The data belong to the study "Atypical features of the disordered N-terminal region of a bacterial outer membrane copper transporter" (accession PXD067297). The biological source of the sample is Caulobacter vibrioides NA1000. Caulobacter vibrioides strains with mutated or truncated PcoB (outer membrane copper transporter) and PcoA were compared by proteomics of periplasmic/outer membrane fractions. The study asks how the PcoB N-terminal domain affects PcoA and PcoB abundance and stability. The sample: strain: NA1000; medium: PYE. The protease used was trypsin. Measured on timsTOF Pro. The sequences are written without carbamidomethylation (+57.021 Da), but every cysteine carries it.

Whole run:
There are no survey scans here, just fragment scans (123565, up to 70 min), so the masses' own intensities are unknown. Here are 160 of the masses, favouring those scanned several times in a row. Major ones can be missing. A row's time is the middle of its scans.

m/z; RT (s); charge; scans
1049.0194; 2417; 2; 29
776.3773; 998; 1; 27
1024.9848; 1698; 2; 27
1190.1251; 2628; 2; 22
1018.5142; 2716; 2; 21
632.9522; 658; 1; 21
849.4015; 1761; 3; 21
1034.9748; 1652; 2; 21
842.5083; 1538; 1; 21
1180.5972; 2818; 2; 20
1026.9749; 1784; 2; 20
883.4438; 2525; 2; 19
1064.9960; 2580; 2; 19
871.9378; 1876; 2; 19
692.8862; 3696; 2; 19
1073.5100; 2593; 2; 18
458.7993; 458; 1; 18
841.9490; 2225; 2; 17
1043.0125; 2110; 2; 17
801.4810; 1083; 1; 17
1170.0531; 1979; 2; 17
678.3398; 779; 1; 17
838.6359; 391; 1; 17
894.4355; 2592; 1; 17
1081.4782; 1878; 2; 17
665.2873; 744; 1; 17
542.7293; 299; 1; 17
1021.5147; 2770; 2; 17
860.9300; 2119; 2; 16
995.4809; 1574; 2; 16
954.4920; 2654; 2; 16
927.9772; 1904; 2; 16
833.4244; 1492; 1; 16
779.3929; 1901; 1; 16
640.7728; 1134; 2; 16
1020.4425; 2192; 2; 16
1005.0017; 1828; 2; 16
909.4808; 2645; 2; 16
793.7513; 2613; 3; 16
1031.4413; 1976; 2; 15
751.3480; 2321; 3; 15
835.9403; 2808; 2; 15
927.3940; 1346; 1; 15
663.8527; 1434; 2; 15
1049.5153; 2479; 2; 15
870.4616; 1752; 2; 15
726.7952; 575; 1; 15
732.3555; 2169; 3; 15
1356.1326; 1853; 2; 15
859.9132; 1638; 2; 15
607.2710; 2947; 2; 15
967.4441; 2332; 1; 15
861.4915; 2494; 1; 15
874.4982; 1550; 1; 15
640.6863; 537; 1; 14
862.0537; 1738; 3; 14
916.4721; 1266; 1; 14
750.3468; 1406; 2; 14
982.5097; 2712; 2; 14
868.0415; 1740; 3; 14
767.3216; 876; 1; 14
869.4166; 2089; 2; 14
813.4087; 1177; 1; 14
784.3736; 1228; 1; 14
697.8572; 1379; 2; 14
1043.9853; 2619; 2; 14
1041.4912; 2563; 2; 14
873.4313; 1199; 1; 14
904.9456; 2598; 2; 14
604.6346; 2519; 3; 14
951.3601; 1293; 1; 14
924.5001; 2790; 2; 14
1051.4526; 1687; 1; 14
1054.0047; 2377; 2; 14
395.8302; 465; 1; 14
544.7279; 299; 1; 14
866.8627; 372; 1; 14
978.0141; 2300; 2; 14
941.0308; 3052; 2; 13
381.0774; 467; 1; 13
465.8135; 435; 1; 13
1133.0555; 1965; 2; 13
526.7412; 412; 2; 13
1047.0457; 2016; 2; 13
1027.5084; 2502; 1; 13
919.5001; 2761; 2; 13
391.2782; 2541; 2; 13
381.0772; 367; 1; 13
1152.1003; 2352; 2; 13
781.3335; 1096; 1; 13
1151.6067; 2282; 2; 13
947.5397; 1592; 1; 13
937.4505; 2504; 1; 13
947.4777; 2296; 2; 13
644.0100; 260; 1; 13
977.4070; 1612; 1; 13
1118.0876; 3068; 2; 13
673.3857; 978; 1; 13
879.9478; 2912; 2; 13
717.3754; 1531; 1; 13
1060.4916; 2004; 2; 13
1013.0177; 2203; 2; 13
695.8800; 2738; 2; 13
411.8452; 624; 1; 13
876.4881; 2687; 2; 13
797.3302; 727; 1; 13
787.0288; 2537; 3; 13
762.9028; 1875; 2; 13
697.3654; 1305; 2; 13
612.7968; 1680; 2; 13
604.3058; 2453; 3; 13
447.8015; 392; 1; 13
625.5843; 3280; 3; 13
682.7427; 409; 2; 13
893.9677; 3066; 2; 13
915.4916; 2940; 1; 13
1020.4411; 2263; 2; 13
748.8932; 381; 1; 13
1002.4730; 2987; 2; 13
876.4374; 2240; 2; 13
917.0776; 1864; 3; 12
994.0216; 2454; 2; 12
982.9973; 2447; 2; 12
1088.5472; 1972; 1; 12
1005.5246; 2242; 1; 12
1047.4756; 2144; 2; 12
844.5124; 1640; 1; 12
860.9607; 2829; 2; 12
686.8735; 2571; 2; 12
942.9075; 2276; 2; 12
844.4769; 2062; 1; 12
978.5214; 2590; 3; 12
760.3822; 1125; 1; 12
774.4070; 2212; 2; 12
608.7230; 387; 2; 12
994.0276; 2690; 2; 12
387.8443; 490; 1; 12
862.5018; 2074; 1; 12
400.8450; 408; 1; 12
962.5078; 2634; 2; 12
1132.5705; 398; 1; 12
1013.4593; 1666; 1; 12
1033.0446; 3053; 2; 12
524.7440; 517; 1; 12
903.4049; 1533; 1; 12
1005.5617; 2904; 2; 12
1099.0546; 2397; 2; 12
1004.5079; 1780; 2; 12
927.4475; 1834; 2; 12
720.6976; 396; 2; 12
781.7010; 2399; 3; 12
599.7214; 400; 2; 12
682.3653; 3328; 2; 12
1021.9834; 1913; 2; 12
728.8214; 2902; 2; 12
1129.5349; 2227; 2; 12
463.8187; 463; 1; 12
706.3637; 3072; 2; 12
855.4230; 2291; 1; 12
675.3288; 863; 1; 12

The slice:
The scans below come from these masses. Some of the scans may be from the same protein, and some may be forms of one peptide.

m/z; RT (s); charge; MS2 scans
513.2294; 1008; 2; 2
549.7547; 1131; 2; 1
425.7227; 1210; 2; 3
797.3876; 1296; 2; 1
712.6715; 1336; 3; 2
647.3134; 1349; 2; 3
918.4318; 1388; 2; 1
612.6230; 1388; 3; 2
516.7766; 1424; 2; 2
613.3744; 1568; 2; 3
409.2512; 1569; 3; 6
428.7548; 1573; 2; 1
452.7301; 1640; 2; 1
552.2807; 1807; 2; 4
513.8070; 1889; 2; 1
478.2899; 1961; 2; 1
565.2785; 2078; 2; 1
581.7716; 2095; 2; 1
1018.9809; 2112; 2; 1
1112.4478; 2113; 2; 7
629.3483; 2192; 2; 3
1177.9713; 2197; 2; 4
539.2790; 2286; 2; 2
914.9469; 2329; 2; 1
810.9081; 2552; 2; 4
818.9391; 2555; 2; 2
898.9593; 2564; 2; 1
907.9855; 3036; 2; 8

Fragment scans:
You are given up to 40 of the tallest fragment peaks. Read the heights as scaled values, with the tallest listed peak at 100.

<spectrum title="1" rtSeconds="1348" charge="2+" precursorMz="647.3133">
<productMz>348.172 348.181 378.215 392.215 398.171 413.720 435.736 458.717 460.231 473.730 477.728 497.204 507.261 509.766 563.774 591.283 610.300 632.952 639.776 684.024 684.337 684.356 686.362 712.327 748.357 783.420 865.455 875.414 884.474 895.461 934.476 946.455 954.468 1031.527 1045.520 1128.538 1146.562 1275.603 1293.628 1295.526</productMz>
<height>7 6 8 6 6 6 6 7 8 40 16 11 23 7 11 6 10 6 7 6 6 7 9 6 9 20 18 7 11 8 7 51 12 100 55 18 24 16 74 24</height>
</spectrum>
Peaks accounted for:
348.181  y3
684.337  y6
934.476  y8
1031.527  y9
610.300  b5
875.414  b7
946.455  b8
473.730  b8^2+
1045.520  b9
1146.562  b10
507.261  y9-H2O^2+
1293.628  p
684.356  PHLHQA internal
Top candidate: FDPHLHQAVTE
Match confidence: 99%
From: Protein GrpE (grpE, B8GXP4)

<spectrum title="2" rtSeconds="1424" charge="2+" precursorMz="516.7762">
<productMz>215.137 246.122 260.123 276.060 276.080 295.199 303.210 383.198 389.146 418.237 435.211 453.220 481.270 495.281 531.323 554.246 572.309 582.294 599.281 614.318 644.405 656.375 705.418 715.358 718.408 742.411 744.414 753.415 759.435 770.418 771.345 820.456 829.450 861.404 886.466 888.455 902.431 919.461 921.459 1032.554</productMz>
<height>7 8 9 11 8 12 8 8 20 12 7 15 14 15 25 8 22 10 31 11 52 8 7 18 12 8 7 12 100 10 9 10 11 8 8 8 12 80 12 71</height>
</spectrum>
Peaks accounted for:
303.210  y2
418.237  y3
531.323  y4
644.405  y5
759.435  y6
919.461  y7
389.146  b3
742.411  y6-NH3
902.431  y7-NH3
435.211  b7-NH3^2+
Top candidate: LCDILDRK
Match confidence: 99%
From: GTPase Era (era, B8H630)

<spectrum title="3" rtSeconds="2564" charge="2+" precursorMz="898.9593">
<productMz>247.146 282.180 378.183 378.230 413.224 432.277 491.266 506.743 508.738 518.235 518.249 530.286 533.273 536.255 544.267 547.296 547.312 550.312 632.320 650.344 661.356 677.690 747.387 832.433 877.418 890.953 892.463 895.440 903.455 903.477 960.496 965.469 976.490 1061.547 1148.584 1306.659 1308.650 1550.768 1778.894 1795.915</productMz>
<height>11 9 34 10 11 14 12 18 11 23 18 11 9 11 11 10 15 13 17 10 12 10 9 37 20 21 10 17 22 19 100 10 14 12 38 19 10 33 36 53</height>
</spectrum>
Peaks accounted for:
432.277  y4
547.312  y5
832.433  y8
903.477  y9
960.496  y10
1061.547  y11
1148.584  y12
1306.659  y14
1550.768  y16
247.146  b2
378.183  b3
491.266  b4
965.469  b10
530.286  y5-NH3
Top candidate: VFMISASTGAGVEDLTAK
Match confidence: 99%
From: GTPase Era (era, B8H630)

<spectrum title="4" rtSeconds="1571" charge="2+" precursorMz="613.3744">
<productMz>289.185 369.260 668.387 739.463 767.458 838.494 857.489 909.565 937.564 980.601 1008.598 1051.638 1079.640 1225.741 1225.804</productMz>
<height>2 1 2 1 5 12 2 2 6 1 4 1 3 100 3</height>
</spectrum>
Peaks accounted for:
289.185  y3
857.489  y9
369.260  b3
668.387  b6
767.458  b7
838.494  b8
937.564  b9
1008.598  b10
1079.640  b11
739.463  a7
909.565  a9
980.601  a10
1051.638  a11
1225.741  p
Top candidate: LVRPAMVAVAAK
Match confidence: 99%
From: Protein GrpE (grpE, B8GXP4)

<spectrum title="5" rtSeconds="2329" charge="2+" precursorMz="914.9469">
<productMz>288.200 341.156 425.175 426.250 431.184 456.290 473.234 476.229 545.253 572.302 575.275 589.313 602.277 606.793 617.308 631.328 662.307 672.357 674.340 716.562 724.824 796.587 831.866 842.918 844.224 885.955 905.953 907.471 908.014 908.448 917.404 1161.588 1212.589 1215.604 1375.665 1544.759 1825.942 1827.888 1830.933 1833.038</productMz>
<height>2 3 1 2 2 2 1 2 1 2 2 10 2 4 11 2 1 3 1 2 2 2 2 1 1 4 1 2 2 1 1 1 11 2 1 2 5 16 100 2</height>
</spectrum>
Peaks accounted for:
456.290  y4
1212.589  y11
606.793  y11^2+
1375.665  y12
341.156  b3
617.308  b5
589.313  a5
905.953  p-H2O^2+
Top candidate: GPWLYPEDQTADLPAR
Match confidence: 50%
Next best: anything else (50%)
From: GTPase Era (era, B8H630), if the peptide is right

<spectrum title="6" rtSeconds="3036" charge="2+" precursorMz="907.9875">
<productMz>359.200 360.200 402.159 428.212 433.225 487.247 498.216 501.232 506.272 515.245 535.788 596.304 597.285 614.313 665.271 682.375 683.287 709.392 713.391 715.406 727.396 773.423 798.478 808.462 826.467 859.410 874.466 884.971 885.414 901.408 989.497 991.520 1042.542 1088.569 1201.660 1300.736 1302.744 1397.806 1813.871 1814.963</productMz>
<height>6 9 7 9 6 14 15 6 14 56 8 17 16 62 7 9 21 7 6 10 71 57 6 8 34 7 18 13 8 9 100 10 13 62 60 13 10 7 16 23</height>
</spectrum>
Peaks accounted for:
359.200  y3
506.272  y4
773.423  y7
874.466  y8
989.497  y9
1088.569  y10
1201.660  y11
1300.736  y12
402.159  b4
515.245  b5
614.313  b6
727.396  b7
826.467  b8
1042.542  b10
535.788  y10-H2O^2+
498.216  b5-NH3
596.304  b6-H2O
597.285  b6-NH3
709.392  b7-H2O
808.462  b8-H2O
487.247  a5
1814.963  p
Top candidate: GDTQIVLVDTPGIFSPR
Match confidence: 99%
From: GTPase Era (era, B8H630)

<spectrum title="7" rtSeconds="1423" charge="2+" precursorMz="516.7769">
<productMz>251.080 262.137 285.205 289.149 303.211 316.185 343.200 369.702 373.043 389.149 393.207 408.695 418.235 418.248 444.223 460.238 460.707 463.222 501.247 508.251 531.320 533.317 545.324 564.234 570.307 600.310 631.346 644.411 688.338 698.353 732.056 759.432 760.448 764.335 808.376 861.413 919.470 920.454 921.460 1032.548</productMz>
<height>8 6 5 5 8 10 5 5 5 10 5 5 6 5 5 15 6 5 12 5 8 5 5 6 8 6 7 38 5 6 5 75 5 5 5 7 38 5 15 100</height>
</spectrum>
Same precursor as scan 2 and at about the same time. The peaks in common include scan 2's b3, y2, y3, y4, y5, y6 and y7.
Peaks accounted for:
303.211  y2
418.235  y3
531.320  y4
644.411  y5
759.432  y6
919.470  y7
460.238  y7^2+
389.149  b3
285.205  y2-H2O
1032.548  p
Top candidate: LCDILDRK
Match confidence: 99%
From: GTPase Era (era, B8H630)

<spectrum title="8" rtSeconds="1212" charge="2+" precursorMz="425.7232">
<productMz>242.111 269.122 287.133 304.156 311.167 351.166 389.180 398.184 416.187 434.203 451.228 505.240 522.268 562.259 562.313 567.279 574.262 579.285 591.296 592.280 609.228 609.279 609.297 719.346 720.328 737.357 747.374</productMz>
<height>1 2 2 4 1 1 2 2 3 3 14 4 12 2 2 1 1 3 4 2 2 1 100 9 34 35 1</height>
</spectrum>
Peaks accounted for:
304.156  y2
451.228  y3
522.268  y4
609.297  y5
737.357  y6
287.133  y2-NH3
434.203  y3-NH3
505.240  y4-NH3
591.296  y5-H2O
592.280  y5-NH3
719.346  y6-H2O
720.328  y6-NH3
311.167  b3-H2O
Top candidate: LQSAFER
Match confidence: 99%
From: Protein GrpE (grpE, B8GXP4)

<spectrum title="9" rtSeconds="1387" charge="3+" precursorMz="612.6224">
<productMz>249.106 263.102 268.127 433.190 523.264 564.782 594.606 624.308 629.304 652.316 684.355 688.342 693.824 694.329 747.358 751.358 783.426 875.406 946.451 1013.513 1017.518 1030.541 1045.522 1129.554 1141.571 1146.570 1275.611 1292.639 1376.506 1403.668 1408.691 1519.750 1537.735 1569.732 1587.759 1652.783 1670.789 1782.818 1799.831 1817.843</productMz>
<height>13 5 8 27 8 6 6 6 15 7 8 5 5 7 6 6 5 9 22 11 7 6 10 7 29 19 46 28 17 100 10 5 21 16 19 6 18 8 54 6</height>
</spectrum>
Against scan 1, the neutral mass is about 542.23 Da heavier. The peaks in common include scan 1's b7, b8, b9 and b10.
Peaks accounted for:
249.106  y2
433.190  y4
263.102  b2
747.358  b6
875.406  b7
946.451  b8
1045.522  b9
523.264  b9^2+
1146.570  b10
1275.611  b11
1403.668  b12
1587.759  b14
1129.554  b10-NH3
564.782  b10-H2O^2+
629.304  b11-H2O^2+
693.824  b12-NH3^2+
1569.732  b14-H2O
1670.789  b15-H2O
1017.518  a9
684.355  PHLHQA internal
694.329  b12-NH3^2+ M+1
Top candidate: FDPHLHQAVTEQPSTE
Match confidence: 99%
From: Protein GrpE (grpE, B8GXP4)

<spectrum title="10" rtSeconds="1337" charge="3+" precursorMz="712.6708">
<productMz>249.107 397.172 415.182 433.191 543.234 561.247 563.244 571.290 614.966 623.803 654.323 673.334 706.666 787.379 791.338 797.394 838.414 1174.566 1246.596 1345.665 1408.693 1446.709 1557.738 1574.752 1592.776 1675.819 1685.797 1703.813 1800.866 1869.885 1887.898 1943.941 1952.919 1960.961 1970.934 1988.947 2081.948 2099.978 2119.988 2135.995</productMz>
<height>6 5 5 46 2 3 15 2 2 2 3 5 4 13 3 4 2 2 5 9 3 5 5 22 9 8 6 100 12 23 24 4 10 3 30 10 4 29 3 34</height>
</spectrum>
Relative to scan 9, the neutral mass is about 300.15 Da heavier. Shared peaks include scan 9's y2 and y4. Shifted by that mass, divided by the ion's charge: that scan's b2 to 563.244 (b5 here), b8 to 1246.596 (b11 here), b9 to 1345.665 (b12 here), b9^2+ to 673.334 (b12^2+ here), b10 to 1446.709 (b13 here).
Peaks accounted for:
249.107  y2
433.191  y4
561.247  y5
791.338  y7
787.379  y14^2+
563.244  b5
1246.596  b11
623.803  b11^2+
1345.665  b12
673.334  b12^2+
1446.709  b13
1703.813  b15
1800.866  b16
1887.898  b17
1988.947  b18
415.182  y4-H2O
543.234  y5-H2O
1557.738  b14-H2O
1685.797  b15-H2O
1869.885  b17-H2O
1970.934  b18-H2O
1675.819  a15
706.666  p-H2O^3+
2135.995  p
Top candidate: GDKFDPHLHQAVTEQPSTE
Match confidence: 99%
From: Protein GrpE (grpE, B8GXP4)

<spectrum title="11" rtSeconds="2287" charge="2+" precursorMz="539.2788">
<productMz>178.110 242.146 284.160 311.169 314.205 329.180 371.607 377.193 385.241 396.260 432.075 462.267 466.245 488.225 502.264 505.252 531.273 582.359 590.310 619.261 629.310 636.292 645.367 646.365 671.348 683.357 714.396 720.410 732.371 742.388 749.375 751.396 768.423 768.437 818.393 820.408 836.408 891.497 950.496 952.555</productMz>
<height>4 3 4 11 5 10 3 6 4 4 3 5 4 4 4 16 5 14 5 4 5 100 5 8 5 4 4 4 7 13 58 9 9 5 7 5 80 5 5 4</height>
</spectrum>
Peaks accounted for:
377.193  y3
505.252  y4
636.292  y5
749.375  y6
836.408  y7
242.146  b3
329.180  b4
488.225  y4-NH3
619.261  y5-NH3
818.393  y7-H2O
466.245  y8-H2O^2+
311.169  b4-H2O
314.205  LSL internal
385.241  ALSL internal
Top candidate: GALSLMQMAR
Match confidence: 99%
From: Acetyl-coenzyme A carboxylase carboxyl transferase subunit beta (accD, B8H660)

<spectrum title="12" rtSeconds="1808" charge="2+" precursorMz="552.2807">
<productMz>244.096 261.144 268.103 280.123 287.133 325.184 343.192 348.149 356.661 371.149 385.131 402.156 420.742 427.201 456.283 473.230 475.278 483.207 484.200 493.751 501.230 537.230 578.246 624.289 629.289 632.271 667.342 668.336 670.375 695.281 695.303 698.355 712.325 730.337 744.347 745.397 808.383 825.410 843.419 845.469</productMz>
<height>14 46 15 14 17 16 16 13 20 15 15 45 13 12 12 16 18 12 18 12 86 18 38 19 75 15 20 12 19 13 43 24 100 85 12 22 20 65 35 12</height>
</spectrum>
Peaks accounted for:
261.144  y2
475.278  y4
287.133  b3
402.156  b4
501.230  b5
629.289  b6
730.337  b7
843.419  b8
385.131  b4-NH3
484.200  b5-NH3
712.325  b7-H2O
825.410  b8-H2O
456.283  QTII internal
Top candidate: SAQDVQTIIE
Match confidence: 99%
From: GTPase Era (era, B8H630)

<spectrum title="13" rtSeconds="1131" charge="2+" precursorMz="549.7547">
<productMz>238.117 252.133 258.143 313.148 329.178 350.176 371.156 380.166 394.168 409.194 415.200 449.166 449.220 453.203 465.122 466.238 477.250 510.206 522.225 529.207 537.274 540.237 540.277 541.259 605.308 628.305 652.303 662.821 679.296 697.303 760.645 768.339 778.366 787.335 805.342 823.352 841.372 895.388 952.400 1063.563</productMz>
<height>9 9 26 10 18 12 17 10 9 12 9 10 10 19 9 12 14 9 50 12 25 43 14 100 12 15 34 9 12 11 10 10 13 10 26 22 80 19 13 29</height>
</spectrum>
Peaks accounted for:
258.143  y3
329.178  y4
541.259  y6
628.305  y7
841.372  b10
778.366  y9-H2O
453.203  b6-H2O
540.237  b7-H2O
823.352  b10-H2O
313.148  GPAS internal
371.156  ASPD internal
Top candidate: GSTGPASPDAPAA
Match confidence: 80%
Next best: anything else (20%)
From: Protein GrpE (grpE, B8GXP4), if the peptide is right

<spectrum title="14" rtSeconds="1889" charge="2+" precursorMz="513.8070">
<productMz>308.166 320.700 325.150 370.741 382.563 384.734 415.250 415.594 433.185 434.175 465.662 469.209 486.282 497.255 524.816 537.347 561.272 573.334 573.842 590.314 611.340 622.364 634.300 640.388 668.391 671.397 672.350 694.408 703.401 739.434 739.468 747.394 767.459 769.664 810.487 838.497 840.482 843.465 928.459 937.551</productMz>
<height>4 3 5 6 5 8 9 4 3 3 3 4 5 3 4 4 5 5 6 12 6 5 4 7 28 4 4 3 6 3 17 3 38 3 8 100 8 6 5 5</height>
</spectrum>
Against scan 4, this peptide measures about 199.13 Da lighter. Shared peaks include that scan's b6, b7 and b8.
Peaks accounted for:
537.347  b5
668.391  b6
767.459  b7
838.497  b8
739.468  a7
Top candidate: LVRPAMVAVA
Match confidence: 98%
From: Protein GrpE (grpE, B8GXP4)

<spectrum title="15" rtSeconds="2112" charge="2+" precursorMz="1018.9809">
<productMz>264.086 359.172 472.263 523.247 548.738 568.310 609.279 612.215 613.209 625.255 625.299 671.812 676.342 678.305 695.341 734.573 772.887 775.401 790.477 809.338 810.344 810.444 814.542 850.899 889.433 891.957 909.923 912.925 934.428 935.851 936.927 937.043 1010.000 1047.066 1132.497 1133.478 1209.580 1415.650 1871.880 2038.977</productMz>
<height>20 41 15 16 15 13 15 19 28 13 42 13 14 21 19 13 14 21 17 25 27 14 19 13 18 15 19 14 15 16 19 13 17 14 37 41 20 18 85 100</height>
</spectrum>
Peaks accounted for:
523.247  y5
695.341  y7
676.342  b6
1132.497  b10
671.812  b12^2+
1871.880  b18
678.305  y7-NH3
568.310  PIATGQ internal
Top candidate: AVAYDRDPEDPIATGQATF
Match confidence: 60%
Next best: anything else (40%)
From: PaaI-family thioesterase (CCNA_03760, A0A0H3CE86), if the peptide is right

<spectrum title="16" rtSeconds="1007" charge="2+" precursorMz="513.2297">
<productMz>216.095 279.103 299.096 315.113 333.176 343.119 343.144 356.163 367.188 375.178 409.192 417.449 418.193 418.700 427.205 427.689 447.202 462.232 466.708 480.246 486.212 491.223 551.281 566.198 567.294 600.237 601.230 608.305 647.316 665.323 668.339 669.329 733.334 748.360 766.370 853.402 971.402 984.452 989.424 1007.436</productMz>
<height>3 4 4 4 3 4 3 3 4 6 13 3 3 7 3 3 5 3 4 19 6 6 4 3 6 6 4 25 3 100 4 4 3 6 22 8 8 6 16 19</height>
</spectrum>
Peaks accounted for:
333.176  y3
480.246  y4
551.281  y5
608.305  y6
665.323  y7
766.370  y8
853.402  y9
427.205  y9^2+
462.232  y4-H2O
647.316  y7-H2O
748.360  y8-H2O
375.178  y8-NH3^2+
Top candidate: GDSTGGAFDAK
Match confidence: 99%
From: Protein GrpE (grpE, B8GXP4)

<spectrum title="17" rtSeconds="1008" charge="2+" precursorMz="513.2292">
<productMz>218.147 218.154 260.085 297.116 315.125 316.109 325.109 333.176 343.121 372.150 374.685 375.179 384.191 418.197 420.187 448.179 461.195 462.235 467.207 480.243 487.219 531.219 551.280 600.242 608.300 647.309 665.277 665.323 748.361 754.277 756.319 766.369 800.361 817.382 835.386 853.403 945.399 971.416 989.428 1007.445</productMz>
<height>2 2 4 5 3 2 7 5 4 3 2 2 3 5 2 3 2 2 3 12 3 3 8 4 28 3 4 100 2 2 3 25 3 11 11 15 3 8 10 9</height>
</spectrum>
Same precursor as scan 16 and at about the same time. Shared peaks include that scan's y3, y4, y5, y6, y7, y8 and y9.
Peaks accounted for:
218.147  y2
333.176  y3
480.243  y4
551.280  y5
608.300  y6
665.323  y7
766.369  y8
853.403  y9
260.085  b3
462.235  y4-H2O
647.309  y7-H2O
748.361  y8-H2O
374.685  y8-H2O^2+
375.179  y8-NH3^2+
835.386  y9-H2O
418.197  y9-H2O^2+
343.121  b4-H2O
Top candidate: GDSTGGAFDAK
Match confidence: 99%
From: Protein GrpE (grpE, B8GXP4)

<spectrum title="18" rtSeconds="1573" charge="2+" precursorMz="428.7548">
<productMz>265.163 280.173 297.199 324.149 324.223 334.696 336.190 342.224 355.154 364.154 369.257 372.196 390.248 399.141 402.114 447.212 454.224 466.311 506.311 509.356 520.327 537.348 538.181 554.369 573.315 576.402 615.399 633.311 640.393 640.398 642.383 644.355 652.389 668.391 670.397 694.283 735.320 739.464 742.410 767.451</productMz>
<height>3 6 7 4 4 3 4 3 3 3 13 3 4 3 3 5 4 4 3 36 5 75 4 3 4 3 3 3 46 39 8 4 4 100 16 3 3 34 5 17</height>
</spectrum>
Relative to scan 14, the neutral mass is about 170.10 Da lighter. Shared peaks include that scan's b5, b6 and b7.
Peaks accounted for:
644.355  y6
369.257  b3
466.311  b4
537.348  b5
668.391  b6
334.696  b6^2+
767.451  b7
520.327  b5-NH3
509.356  a5
640.393  a6
739.464  a7
Top candidate: LVRPAMVA
Match confidence: 99%
From: Protein GrpE (grpE, B8GXP4)

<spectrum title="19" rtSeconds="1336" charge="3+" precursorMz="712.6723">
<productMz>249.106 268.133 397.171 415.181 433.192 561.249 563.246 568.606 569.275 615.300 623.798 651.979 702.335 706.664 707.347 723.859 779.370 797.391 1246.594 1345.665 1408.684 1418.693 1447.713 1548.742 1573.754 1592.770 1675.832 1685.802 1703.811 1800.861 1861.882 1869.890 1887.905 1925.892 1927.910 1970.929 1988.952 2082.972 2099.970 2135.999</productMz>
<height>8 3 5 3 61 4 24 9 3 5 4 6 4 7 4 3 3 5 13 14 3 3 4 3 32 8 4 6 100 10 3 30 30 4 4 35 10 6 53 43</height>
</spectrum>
Same precursor as scan 10 and at about the same time. Recurring here: scan 10's b12, b15, b16, b17, b18, y2, y4 and y5.
Peaks accounted for:
249.106  y2
433.192  y4
561.249  y5
1573.754  y14
563.246  b5
1246.594  b11
623.798  b11^2+
1345.665  b12
723.859  b13^2+
1703.811  b15
1800.861  b16
1887.905  b17
1988.952  b18
415.181  y4-H2O
779.370  b14-H2O^2+
1685.802  b15-H2O
1869.890  b17-H2O
1970.929  b18-H2O
706.664  p-H2O^3+
2135.999  p
Top candidate: GDKFDPHLHQAVTEQPSTE
Match confidence: 99%
From: Protein GrpE (grpE, B8GXP4)

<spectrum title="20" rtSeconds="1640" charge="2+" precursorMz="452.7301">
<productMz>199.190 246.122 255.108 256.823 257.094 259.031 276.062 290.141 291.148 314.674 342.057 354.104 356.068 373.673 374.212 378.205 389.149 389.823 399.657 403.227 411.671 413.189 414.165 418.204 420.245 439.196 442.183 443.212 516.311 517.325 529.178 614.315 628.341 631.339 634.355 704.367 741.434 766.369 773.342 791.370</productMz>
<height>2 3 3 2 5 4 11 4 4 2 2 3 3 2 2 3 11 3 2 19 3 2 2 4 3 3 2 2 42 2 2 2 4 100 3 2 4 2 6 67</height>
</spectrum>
Compared with scan 2, the neutral mass is about 128.09 Da lighter. Shared peaks include that scan's b3. Moved by the same mass: that scan's y3 to 290.141 (y2 here), y4 to 403.227 (y3 here), y5 to 516.311 (y4 here), y6 to 631.339 (y5 here), y7 to 791.370 (y6 here).
Peaks accounted for:
290.141  y2
403.227  y3
516.311  y4
631.339  y5
791.370  y6
389.149  b3
614.315  y5-NH3
276.062  CD internal
Top candidate: LCDILDR
Match confidence: 99%
From: GTPase Era (era, B8H630)

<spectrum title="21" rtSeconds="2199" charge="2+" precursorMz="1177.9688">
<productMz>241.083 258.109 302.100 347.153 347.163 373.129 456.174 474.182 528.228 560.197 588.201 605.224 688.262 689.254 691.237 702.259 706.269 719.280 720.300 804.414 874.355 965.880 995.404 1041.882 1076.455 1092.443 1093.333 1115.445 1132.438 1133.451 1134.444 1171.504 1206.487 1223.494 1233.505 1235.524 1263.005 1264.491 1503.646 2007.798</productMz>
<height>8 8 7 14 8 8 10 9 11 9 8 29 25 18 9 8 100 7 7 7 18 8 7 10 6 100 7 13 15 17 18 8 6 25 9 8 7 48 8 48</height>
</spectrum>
Peaks accounted for:
347.153  y3
719.280  y7
995.404  y9
1092.443  y10
1223.494  y11
2007.798  y18
605.224  b5
706.269  b6
874.355  b8
1132.438  b10
258.109  y2-H2O
702.259  y7-NH3
588.201  b5-NH3
688.262  b6-H2O
474.182  TDEQ internal
1133.451  b10 M+1
Top candidate: MTDEQTPAEEMPFEADDAAQE
Match confidence: 90%
From: Protein GrpE (grpE, B8GXP4)

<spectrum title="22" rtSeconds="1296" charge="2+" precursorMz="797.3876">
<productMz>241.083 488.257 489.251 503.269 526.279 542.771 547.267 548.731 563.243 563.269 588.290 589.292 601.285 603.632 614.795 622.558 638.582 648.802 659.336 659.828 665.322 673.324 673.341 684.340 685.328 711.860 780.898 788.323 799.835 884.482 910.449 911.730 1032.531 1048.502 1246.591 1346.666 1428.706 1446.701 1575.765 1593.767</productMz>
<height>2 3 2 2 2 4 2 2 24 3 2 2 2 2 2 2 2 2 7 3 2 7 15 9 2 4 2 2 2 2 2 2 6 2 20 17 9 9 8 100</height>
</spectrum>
Relative to scan 1, the neutral mass is about 300.15 Da heavier. Shared peaks include that scan's y6. Moved by the same mass: scan 1's b5 to 910.449 (b8 here), b8 to 1246.591 (b11 here), b10 to 1446.701 (b13 here).
Peaks accounted for:
547.267  y5
684.340  y6
563.243  b5
910.449  b8
588.290  b10^2+
1246.591  b11
673.341  b12^2+
1446.701  b13
614.795  b11-H2O^2+
1428.706  b13-H2O
1593.767  p
Top candidate: GDKFDPHLHQAVTE
Match confidence: 99%
From: Protein GrpE (grpE, B8GXP4)

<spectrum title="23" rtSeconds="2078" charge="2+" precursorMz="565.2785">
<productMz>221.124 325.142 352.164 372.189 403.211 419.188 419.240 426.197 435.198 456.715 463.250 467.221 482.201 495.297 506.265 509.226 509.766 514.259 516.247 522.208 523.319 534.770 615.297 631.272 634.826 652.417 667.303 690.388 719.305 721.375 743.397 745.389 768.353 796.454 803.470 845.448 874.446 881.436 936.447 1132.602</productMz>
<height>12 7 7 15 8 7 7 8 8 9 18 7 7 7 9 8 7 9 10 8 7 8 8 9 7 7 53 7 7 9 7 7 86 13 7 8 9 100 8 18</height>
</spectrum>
Peaks accounted for:
419.188  y3
667.303  y5
768.353  y6
881.436  y7
463.250  b4
Top candidate: TFITTFEDR
Match confidence: 98%
From: Beta-lactamase family protein (CCNA_03183, A0A0H3CE61)

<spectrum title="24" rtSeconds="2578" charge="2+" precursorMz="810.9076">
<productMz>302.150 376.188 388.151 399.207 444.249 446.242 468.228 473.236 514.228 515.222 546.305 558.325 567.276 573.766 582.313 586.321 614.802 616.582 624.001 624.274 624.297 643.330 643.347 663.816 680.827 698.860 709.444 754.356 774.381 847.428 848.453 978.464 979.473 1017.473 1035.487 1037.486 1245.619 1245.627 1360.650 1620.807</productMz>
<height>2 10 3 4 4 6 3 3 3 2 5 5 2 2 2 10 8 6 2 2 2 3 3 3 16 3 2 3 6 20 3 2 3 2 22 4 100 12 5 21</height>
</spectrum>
Peaks accounted for:
446.242  y4
847.428  y8
978.464  y9
1035.487  y10
1245.627  y12
1360.650  y13
680.827  y13^2+
754.356  y14^2+
376.188  b3
473.236  b4
586.321  b5
643.347  b6
774.381  b7
1017.473  y10-H2O
614.802  y12-NH3^2+
558.325  a5
1620.807  p
399.207  PLGM internal
Top candidate: IFDPLGMSNTVSSPR
Match confidence: 99%
From: Beta-lactamase family protein (CCNA_03183, A0A0H3CE61)

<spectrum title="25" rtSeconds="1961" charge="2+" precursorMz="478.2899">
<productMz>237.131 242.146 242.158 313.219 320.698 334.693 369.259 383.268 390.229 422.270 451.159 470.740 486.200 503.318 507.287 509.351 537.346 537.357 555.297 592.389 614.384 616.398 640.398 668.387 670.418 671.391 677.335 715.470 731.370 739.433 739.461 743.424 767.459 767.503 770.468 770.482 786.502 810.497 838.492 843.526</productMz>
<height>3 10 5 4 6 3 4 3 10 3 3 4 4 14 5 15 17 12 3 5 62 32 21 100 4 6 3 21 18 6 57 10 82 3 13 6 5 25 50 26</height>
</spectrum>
Against scan 14, this peptide measures about 71.03 Da lighter. Recurring here: that scan's b5, b6, b7 and b8.
Peaks accounted for:
743.424  y7
369.259  b3
537.346  b5
668.387  b6
334.693  b6^2+
767.459  b7
838.492  b8
509.351  a5
739.461  a7
810.497  a8
Top candidate: LVRPAMVAV
Match confidence: 99%
From: Protein GrpE (grpE, B8GXP4)

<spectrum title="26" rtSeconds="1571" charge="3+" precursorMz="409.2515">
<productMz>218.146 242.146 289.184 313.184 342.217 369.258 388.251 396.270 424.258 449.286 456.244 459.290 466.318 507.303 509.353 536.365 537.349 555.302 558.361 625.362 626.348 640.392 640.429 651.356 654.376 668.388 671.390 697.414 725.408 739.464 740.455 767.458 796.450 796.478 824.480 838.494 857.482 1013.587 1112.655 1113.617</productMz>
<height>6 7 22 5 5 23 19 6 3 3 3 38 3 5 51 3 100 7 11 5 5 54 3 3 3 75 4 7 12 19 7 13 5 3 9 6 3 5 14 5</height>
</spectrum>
Same neutral mass as scan 4, at another charge and at about the same time. Recurring here: that scan's b3, b6, b7, b8, y3 and y9.
Peaks accounted for:
218.146  y2
289.184  y3
388.251  y4
459.290  y5
558.361  y6
857.482  y9
1013.587  y10
507.303  y10^2+
1112.655  y11
369.258  b3
466.318  b4
537.349  b5
668.388  b6
767.458  b7
838.494  b8
449.286  b4-NH3
651.356  b6-NH3
509.353  a5
640.392  a6
739.464  a7
242.146  AVA internal
313.184  AVAA internal
Top candidate: LVRPAMVAVAAK
Match confidence: 99%
From: Protein GrpE (grpE, B8GXP4)

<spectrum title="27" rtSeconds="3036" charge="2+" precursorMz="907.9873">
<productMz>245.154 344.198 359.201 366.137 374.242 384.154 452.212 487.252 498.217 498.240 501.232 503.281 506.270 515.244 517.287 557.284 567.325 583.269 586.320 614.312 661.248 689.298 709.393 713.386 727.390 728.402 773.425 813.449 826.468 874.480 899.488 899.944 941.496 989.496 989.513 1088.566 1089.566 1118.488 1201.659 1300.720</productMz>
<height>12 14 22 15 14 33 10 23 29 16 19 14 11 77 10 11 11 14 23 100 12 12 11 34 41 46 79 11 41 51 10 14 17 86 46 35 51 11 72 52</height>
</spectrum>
The same precursor as scan 6 and at about the same time. The peaks in common include that scan's y3, y4, y7, y8, y9, y10, y11 and y12.
Peaks accounted for:
359.201  y3
506.270  y4
773.425  y7
874.480  y8
989.513  y9
1088.566  y10
1201.659  y11
1300.720  y12
515.244  b5
614.312  b6
727.390  b7
826.468  b8
941.496  b9
813.449  y15-NH3^2+
384.154  b4-H2O
498.217  b5-NH3
709.393  b7-H2O
487.252  a5
586.320  a6
899.488  p-NH3^2+
Top candidate: GDTQIVLVDTPGIFSPR
Match confidence: 99%
From: GTPase Era (era, B8H630)

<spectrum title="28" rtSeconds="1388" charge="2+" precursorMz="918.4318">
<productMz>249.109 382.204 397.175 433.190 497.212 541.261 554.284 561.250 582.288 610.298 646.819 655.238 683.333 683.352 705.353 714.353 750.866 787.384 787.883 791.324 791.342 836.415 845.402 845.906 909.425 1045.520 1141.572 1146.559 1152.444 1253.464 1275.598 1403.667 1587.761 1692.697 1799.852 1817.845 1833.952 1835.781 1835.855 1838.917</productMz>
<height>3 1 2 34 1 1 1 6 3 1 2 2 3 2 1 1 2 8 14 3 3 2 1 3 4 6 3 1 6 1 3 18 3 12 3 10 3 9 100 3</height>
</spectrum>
Same neutral mass as scan 9, at another charge and at about the same time. The peaks in common include scan 9's b9, b10, b11, b12, b14, y2 and y4.
Peaks accounted for:
249.109  y2
433.190  y4
561.250  y5
791.342  y7
787.384  y14^2+
497.212  b4
610.298  b5
1045.520  b9
1146.559  b10
1275.598  b11
1403.667  b12
750.866  b13^2+
1587.761  b14
909.425  p-H2O^2+
1835.855  p
787.883  y14^2+ M+1
Top candidate: FDPHLHQAVTEQPSTE
Match confidence: 99%
From: Protein GrpE (grpE, B8GXP4)

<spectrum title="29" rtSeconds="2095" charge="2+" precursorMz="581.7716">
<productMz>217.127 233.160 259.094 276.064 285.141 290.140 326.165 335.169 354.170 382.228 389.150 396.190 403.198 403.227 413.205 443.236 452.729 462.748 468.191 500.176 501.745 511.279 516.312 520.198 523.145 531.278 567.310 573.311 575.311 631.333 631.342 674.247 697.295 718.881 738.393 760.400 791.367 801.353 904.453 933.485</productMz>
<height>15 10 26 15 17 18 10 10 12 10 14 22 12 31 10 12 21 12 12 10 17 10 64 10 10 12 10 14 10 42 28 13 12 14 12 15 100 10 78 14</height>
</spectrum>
Against scan 20, this peptide measures about 258.08 Da heavier. The peaks in common include that scan's y2, y3, y4, y5 and y6.
Peaks accounted for:
290.140  y2
403.227  y3
516.312  y4
631.342  y5
791.367  y6
396.190  y6^2+
904.453  y7
452.729  y7^2+
259.094  b2
354.170  b3-H2O
276.064  CD internal
389.150  LCD internal
Top candidate: EELCDILDR
Match confidence: 99%
From: GTPase Era (era, B8H630)

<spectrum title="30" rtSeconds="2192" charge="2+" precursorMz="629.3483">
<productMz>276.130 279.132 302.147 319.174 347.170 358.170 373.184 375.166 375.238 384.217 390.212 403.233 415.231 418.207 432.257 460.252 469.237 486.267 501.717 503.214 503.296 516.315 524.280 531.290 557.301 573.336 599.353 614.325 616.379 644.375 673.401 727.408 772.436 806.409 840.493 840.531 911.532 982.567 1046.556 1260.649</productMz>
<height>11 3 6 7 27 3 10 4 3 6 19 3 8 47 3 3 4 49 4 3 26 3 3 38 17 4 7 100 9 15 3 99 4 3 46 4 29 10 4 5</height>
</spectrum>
Peaks accounted for:
486.267  y5
557.301  y6
614.325  y7
727.408  y8
840.493  y9
911.532  y10
982.567  y11
276.130  b3
347.170  b4
418.207  b5
531.290  b6
644.375  b7
772.436  b9
469.237  y5-NH3
319.174  a4
390.212  a5
503.296  a6
616.379  a7
403.233  FAAI internal
Top candidate: AGFAAIIGAPNAGK
Match confidence: 99%
From: GTPase Era (era, B8H630)

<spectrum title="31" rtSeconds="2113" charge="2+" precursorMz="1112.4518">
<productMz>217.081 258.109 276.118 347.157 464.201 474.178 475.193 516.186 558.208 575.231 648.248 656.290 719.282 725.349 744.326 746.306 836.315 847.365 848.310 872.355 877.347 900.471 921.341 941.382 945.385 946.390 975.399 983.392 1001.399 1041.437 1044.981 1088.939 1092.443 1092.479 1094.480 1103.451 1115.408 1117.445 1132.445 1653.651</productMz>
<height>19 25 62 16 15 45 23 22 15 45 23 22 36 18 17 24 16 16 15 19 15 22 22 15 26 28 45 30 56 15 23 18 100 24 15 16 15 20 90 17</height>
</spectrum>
Against scan 21, this peptide measures about 131.03 Da lighter. The peaks in common include scan 21's y3, y7 and y10. Moved by the same mass: that scan's b5 to 474.178 (b4 here), b6 to 575.231 (b5 here), b10 to 1001.399 (b9 here).
Peaks accounted for:
276.118  y2
347.157  y3
648.248  y6
719.282  y7
848.310  y8
1092.443  y10
217.081  b2
474.178  b4
575.231  b5
872.355  b8
1001.399  b9
1132.445  b10
258.109  y2-H2O
516.186  y5-NH3
558.208  b5-NH3
983.392  b9-H2O
1115.408  b10-NH3
1103.451  p-H2O^2+
Top candidate: TDEQTPAEEMPFEADDAAQE
Match confidence: 99%
From: Protein GrpE (grpE, B8GXP4)

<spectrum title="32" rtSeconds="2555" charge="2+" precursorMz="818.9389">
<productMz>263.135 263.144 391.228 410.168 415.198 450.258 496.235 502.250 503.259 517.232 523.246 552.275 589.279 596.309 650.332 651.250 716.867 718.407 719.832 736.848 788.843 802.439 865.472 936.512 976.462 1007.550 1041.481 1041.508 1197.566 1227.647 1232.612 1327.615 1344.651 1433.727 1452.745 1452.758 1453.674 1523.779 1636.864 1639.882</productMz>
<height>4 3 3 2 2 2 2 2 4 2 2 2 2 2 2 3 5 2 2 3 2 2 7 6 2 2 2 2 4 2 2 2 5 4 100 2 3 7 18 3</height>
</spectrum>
Peaks accounted for:
718.407  y7
865.472  y8
936.512  y9
1007.550  y10
1452.745  y14
1523.779  y15
1636.864  p
Top candidate: LAPQGYAAFGNLSSLK
Match confidence: 90%
From: Non-specific DNA-binding protein Dps/iron-binding ferritin-like antioxidant protein/ferroxidase (CCNA_02966, A0A0H3CBW7)

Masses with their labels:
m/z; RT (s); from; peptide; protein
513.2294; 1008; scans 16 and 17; GDSTGGAFDAK; grpE
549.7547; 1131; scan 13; GSTGPASPDAPAA (uncertain); grpE, if the peptide is right
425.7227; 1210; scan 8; LQSAFER; grpE
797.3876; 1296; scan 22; GDKFDPHLHQAVTE; grpE
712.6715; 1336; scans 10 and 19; GDKFDPHLHQAVTEQPSTE; grpE
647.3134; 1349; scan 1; FDPHLHQAVTE; grpE
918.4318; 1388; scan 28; FDPHLHQAVTEQPSTE; grpE
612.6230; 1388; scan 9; FDPHLHQAVTEQPSTE; grpE
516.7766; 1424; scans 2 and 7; LCDILDRK; era
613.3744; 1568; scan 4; LVRPAMVAVAAK; grpE
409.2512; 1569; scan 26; LVRPAMVAVAAK; grpE
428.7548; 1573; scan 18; LVRPAMVA; grpE
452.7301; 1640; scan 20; LCDILDR; era
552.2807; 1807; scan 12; SAQDVQTIIE; era
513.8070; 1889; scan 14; LVRPAMVAVA; grpE
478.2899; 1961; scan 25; LVRPAMVAV; grpE
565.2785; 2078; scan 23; TFITTFEDR; Beta-lactamase family protein (A0A0H3CE61)
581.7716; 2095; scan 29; EELCDILDR; era
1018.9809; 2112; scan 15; AVAYDRDPEDPIATGQATF (uncertain); PaaI-family thioesterase (A0A0H3CE86), if the peptide is right
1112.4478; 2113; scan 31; TDEQTPAEEMPFEADDAAQE; grpE
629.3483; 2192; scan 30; AGFAAIIGAPNAGK; era
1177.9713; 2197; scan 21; MTDEQTPAEEMPFEADDAAQE; grpE
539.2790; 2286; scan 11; GALSLMQMAR; accD
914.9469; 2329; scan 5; GPWLYPEDQTADLPAR (uncertain); era, if the peptide is right
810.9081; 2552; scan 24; IFDPLGMSNTVSSPR; Beta-lactamase family protein (A0A0H3CE61)
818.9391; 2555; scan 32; LAPQGYAAFGNLSSLK; Non-specific DNA-binding protein Dps/iron-binding ferritin-like antioxidant protein/ferroxidase (A0A0H3CBW7)
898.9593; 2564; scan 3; VFMISASTGAGVEDLTAK; era
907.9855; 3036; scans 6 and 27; GDTQIVLVDTPGIFSPR; era

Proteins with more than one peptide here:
- Scans 1, 4, 8, 9, 10, 14, 16, 17, 18, 19, 21, 22, 25, 26, 28 and 31: 12 peptides of Protein GrpE (grpE, B8GXP4). These scans cover residues 1-21, 106-112, 123-141, 161-172 and 197-207 of its 208 residues. Scan 13 may belong here too.
- Scans 2, 3, 6, 7, 12, 20, 27, 29 and 30: 7 peptides of GTPase Era (era, B8H630). These scans cover residues 10-23, 56-72, 117-126, 166-183 and 278-287 of its 316 residues. Scan 5 may belong here too.
- Scans 23 and 24: 2 peptides of Beta-lactamase family protein (CCNA_03183, A0A0H3CE61). These scans cover residues 214-228 and 485-493 of its 536 residues.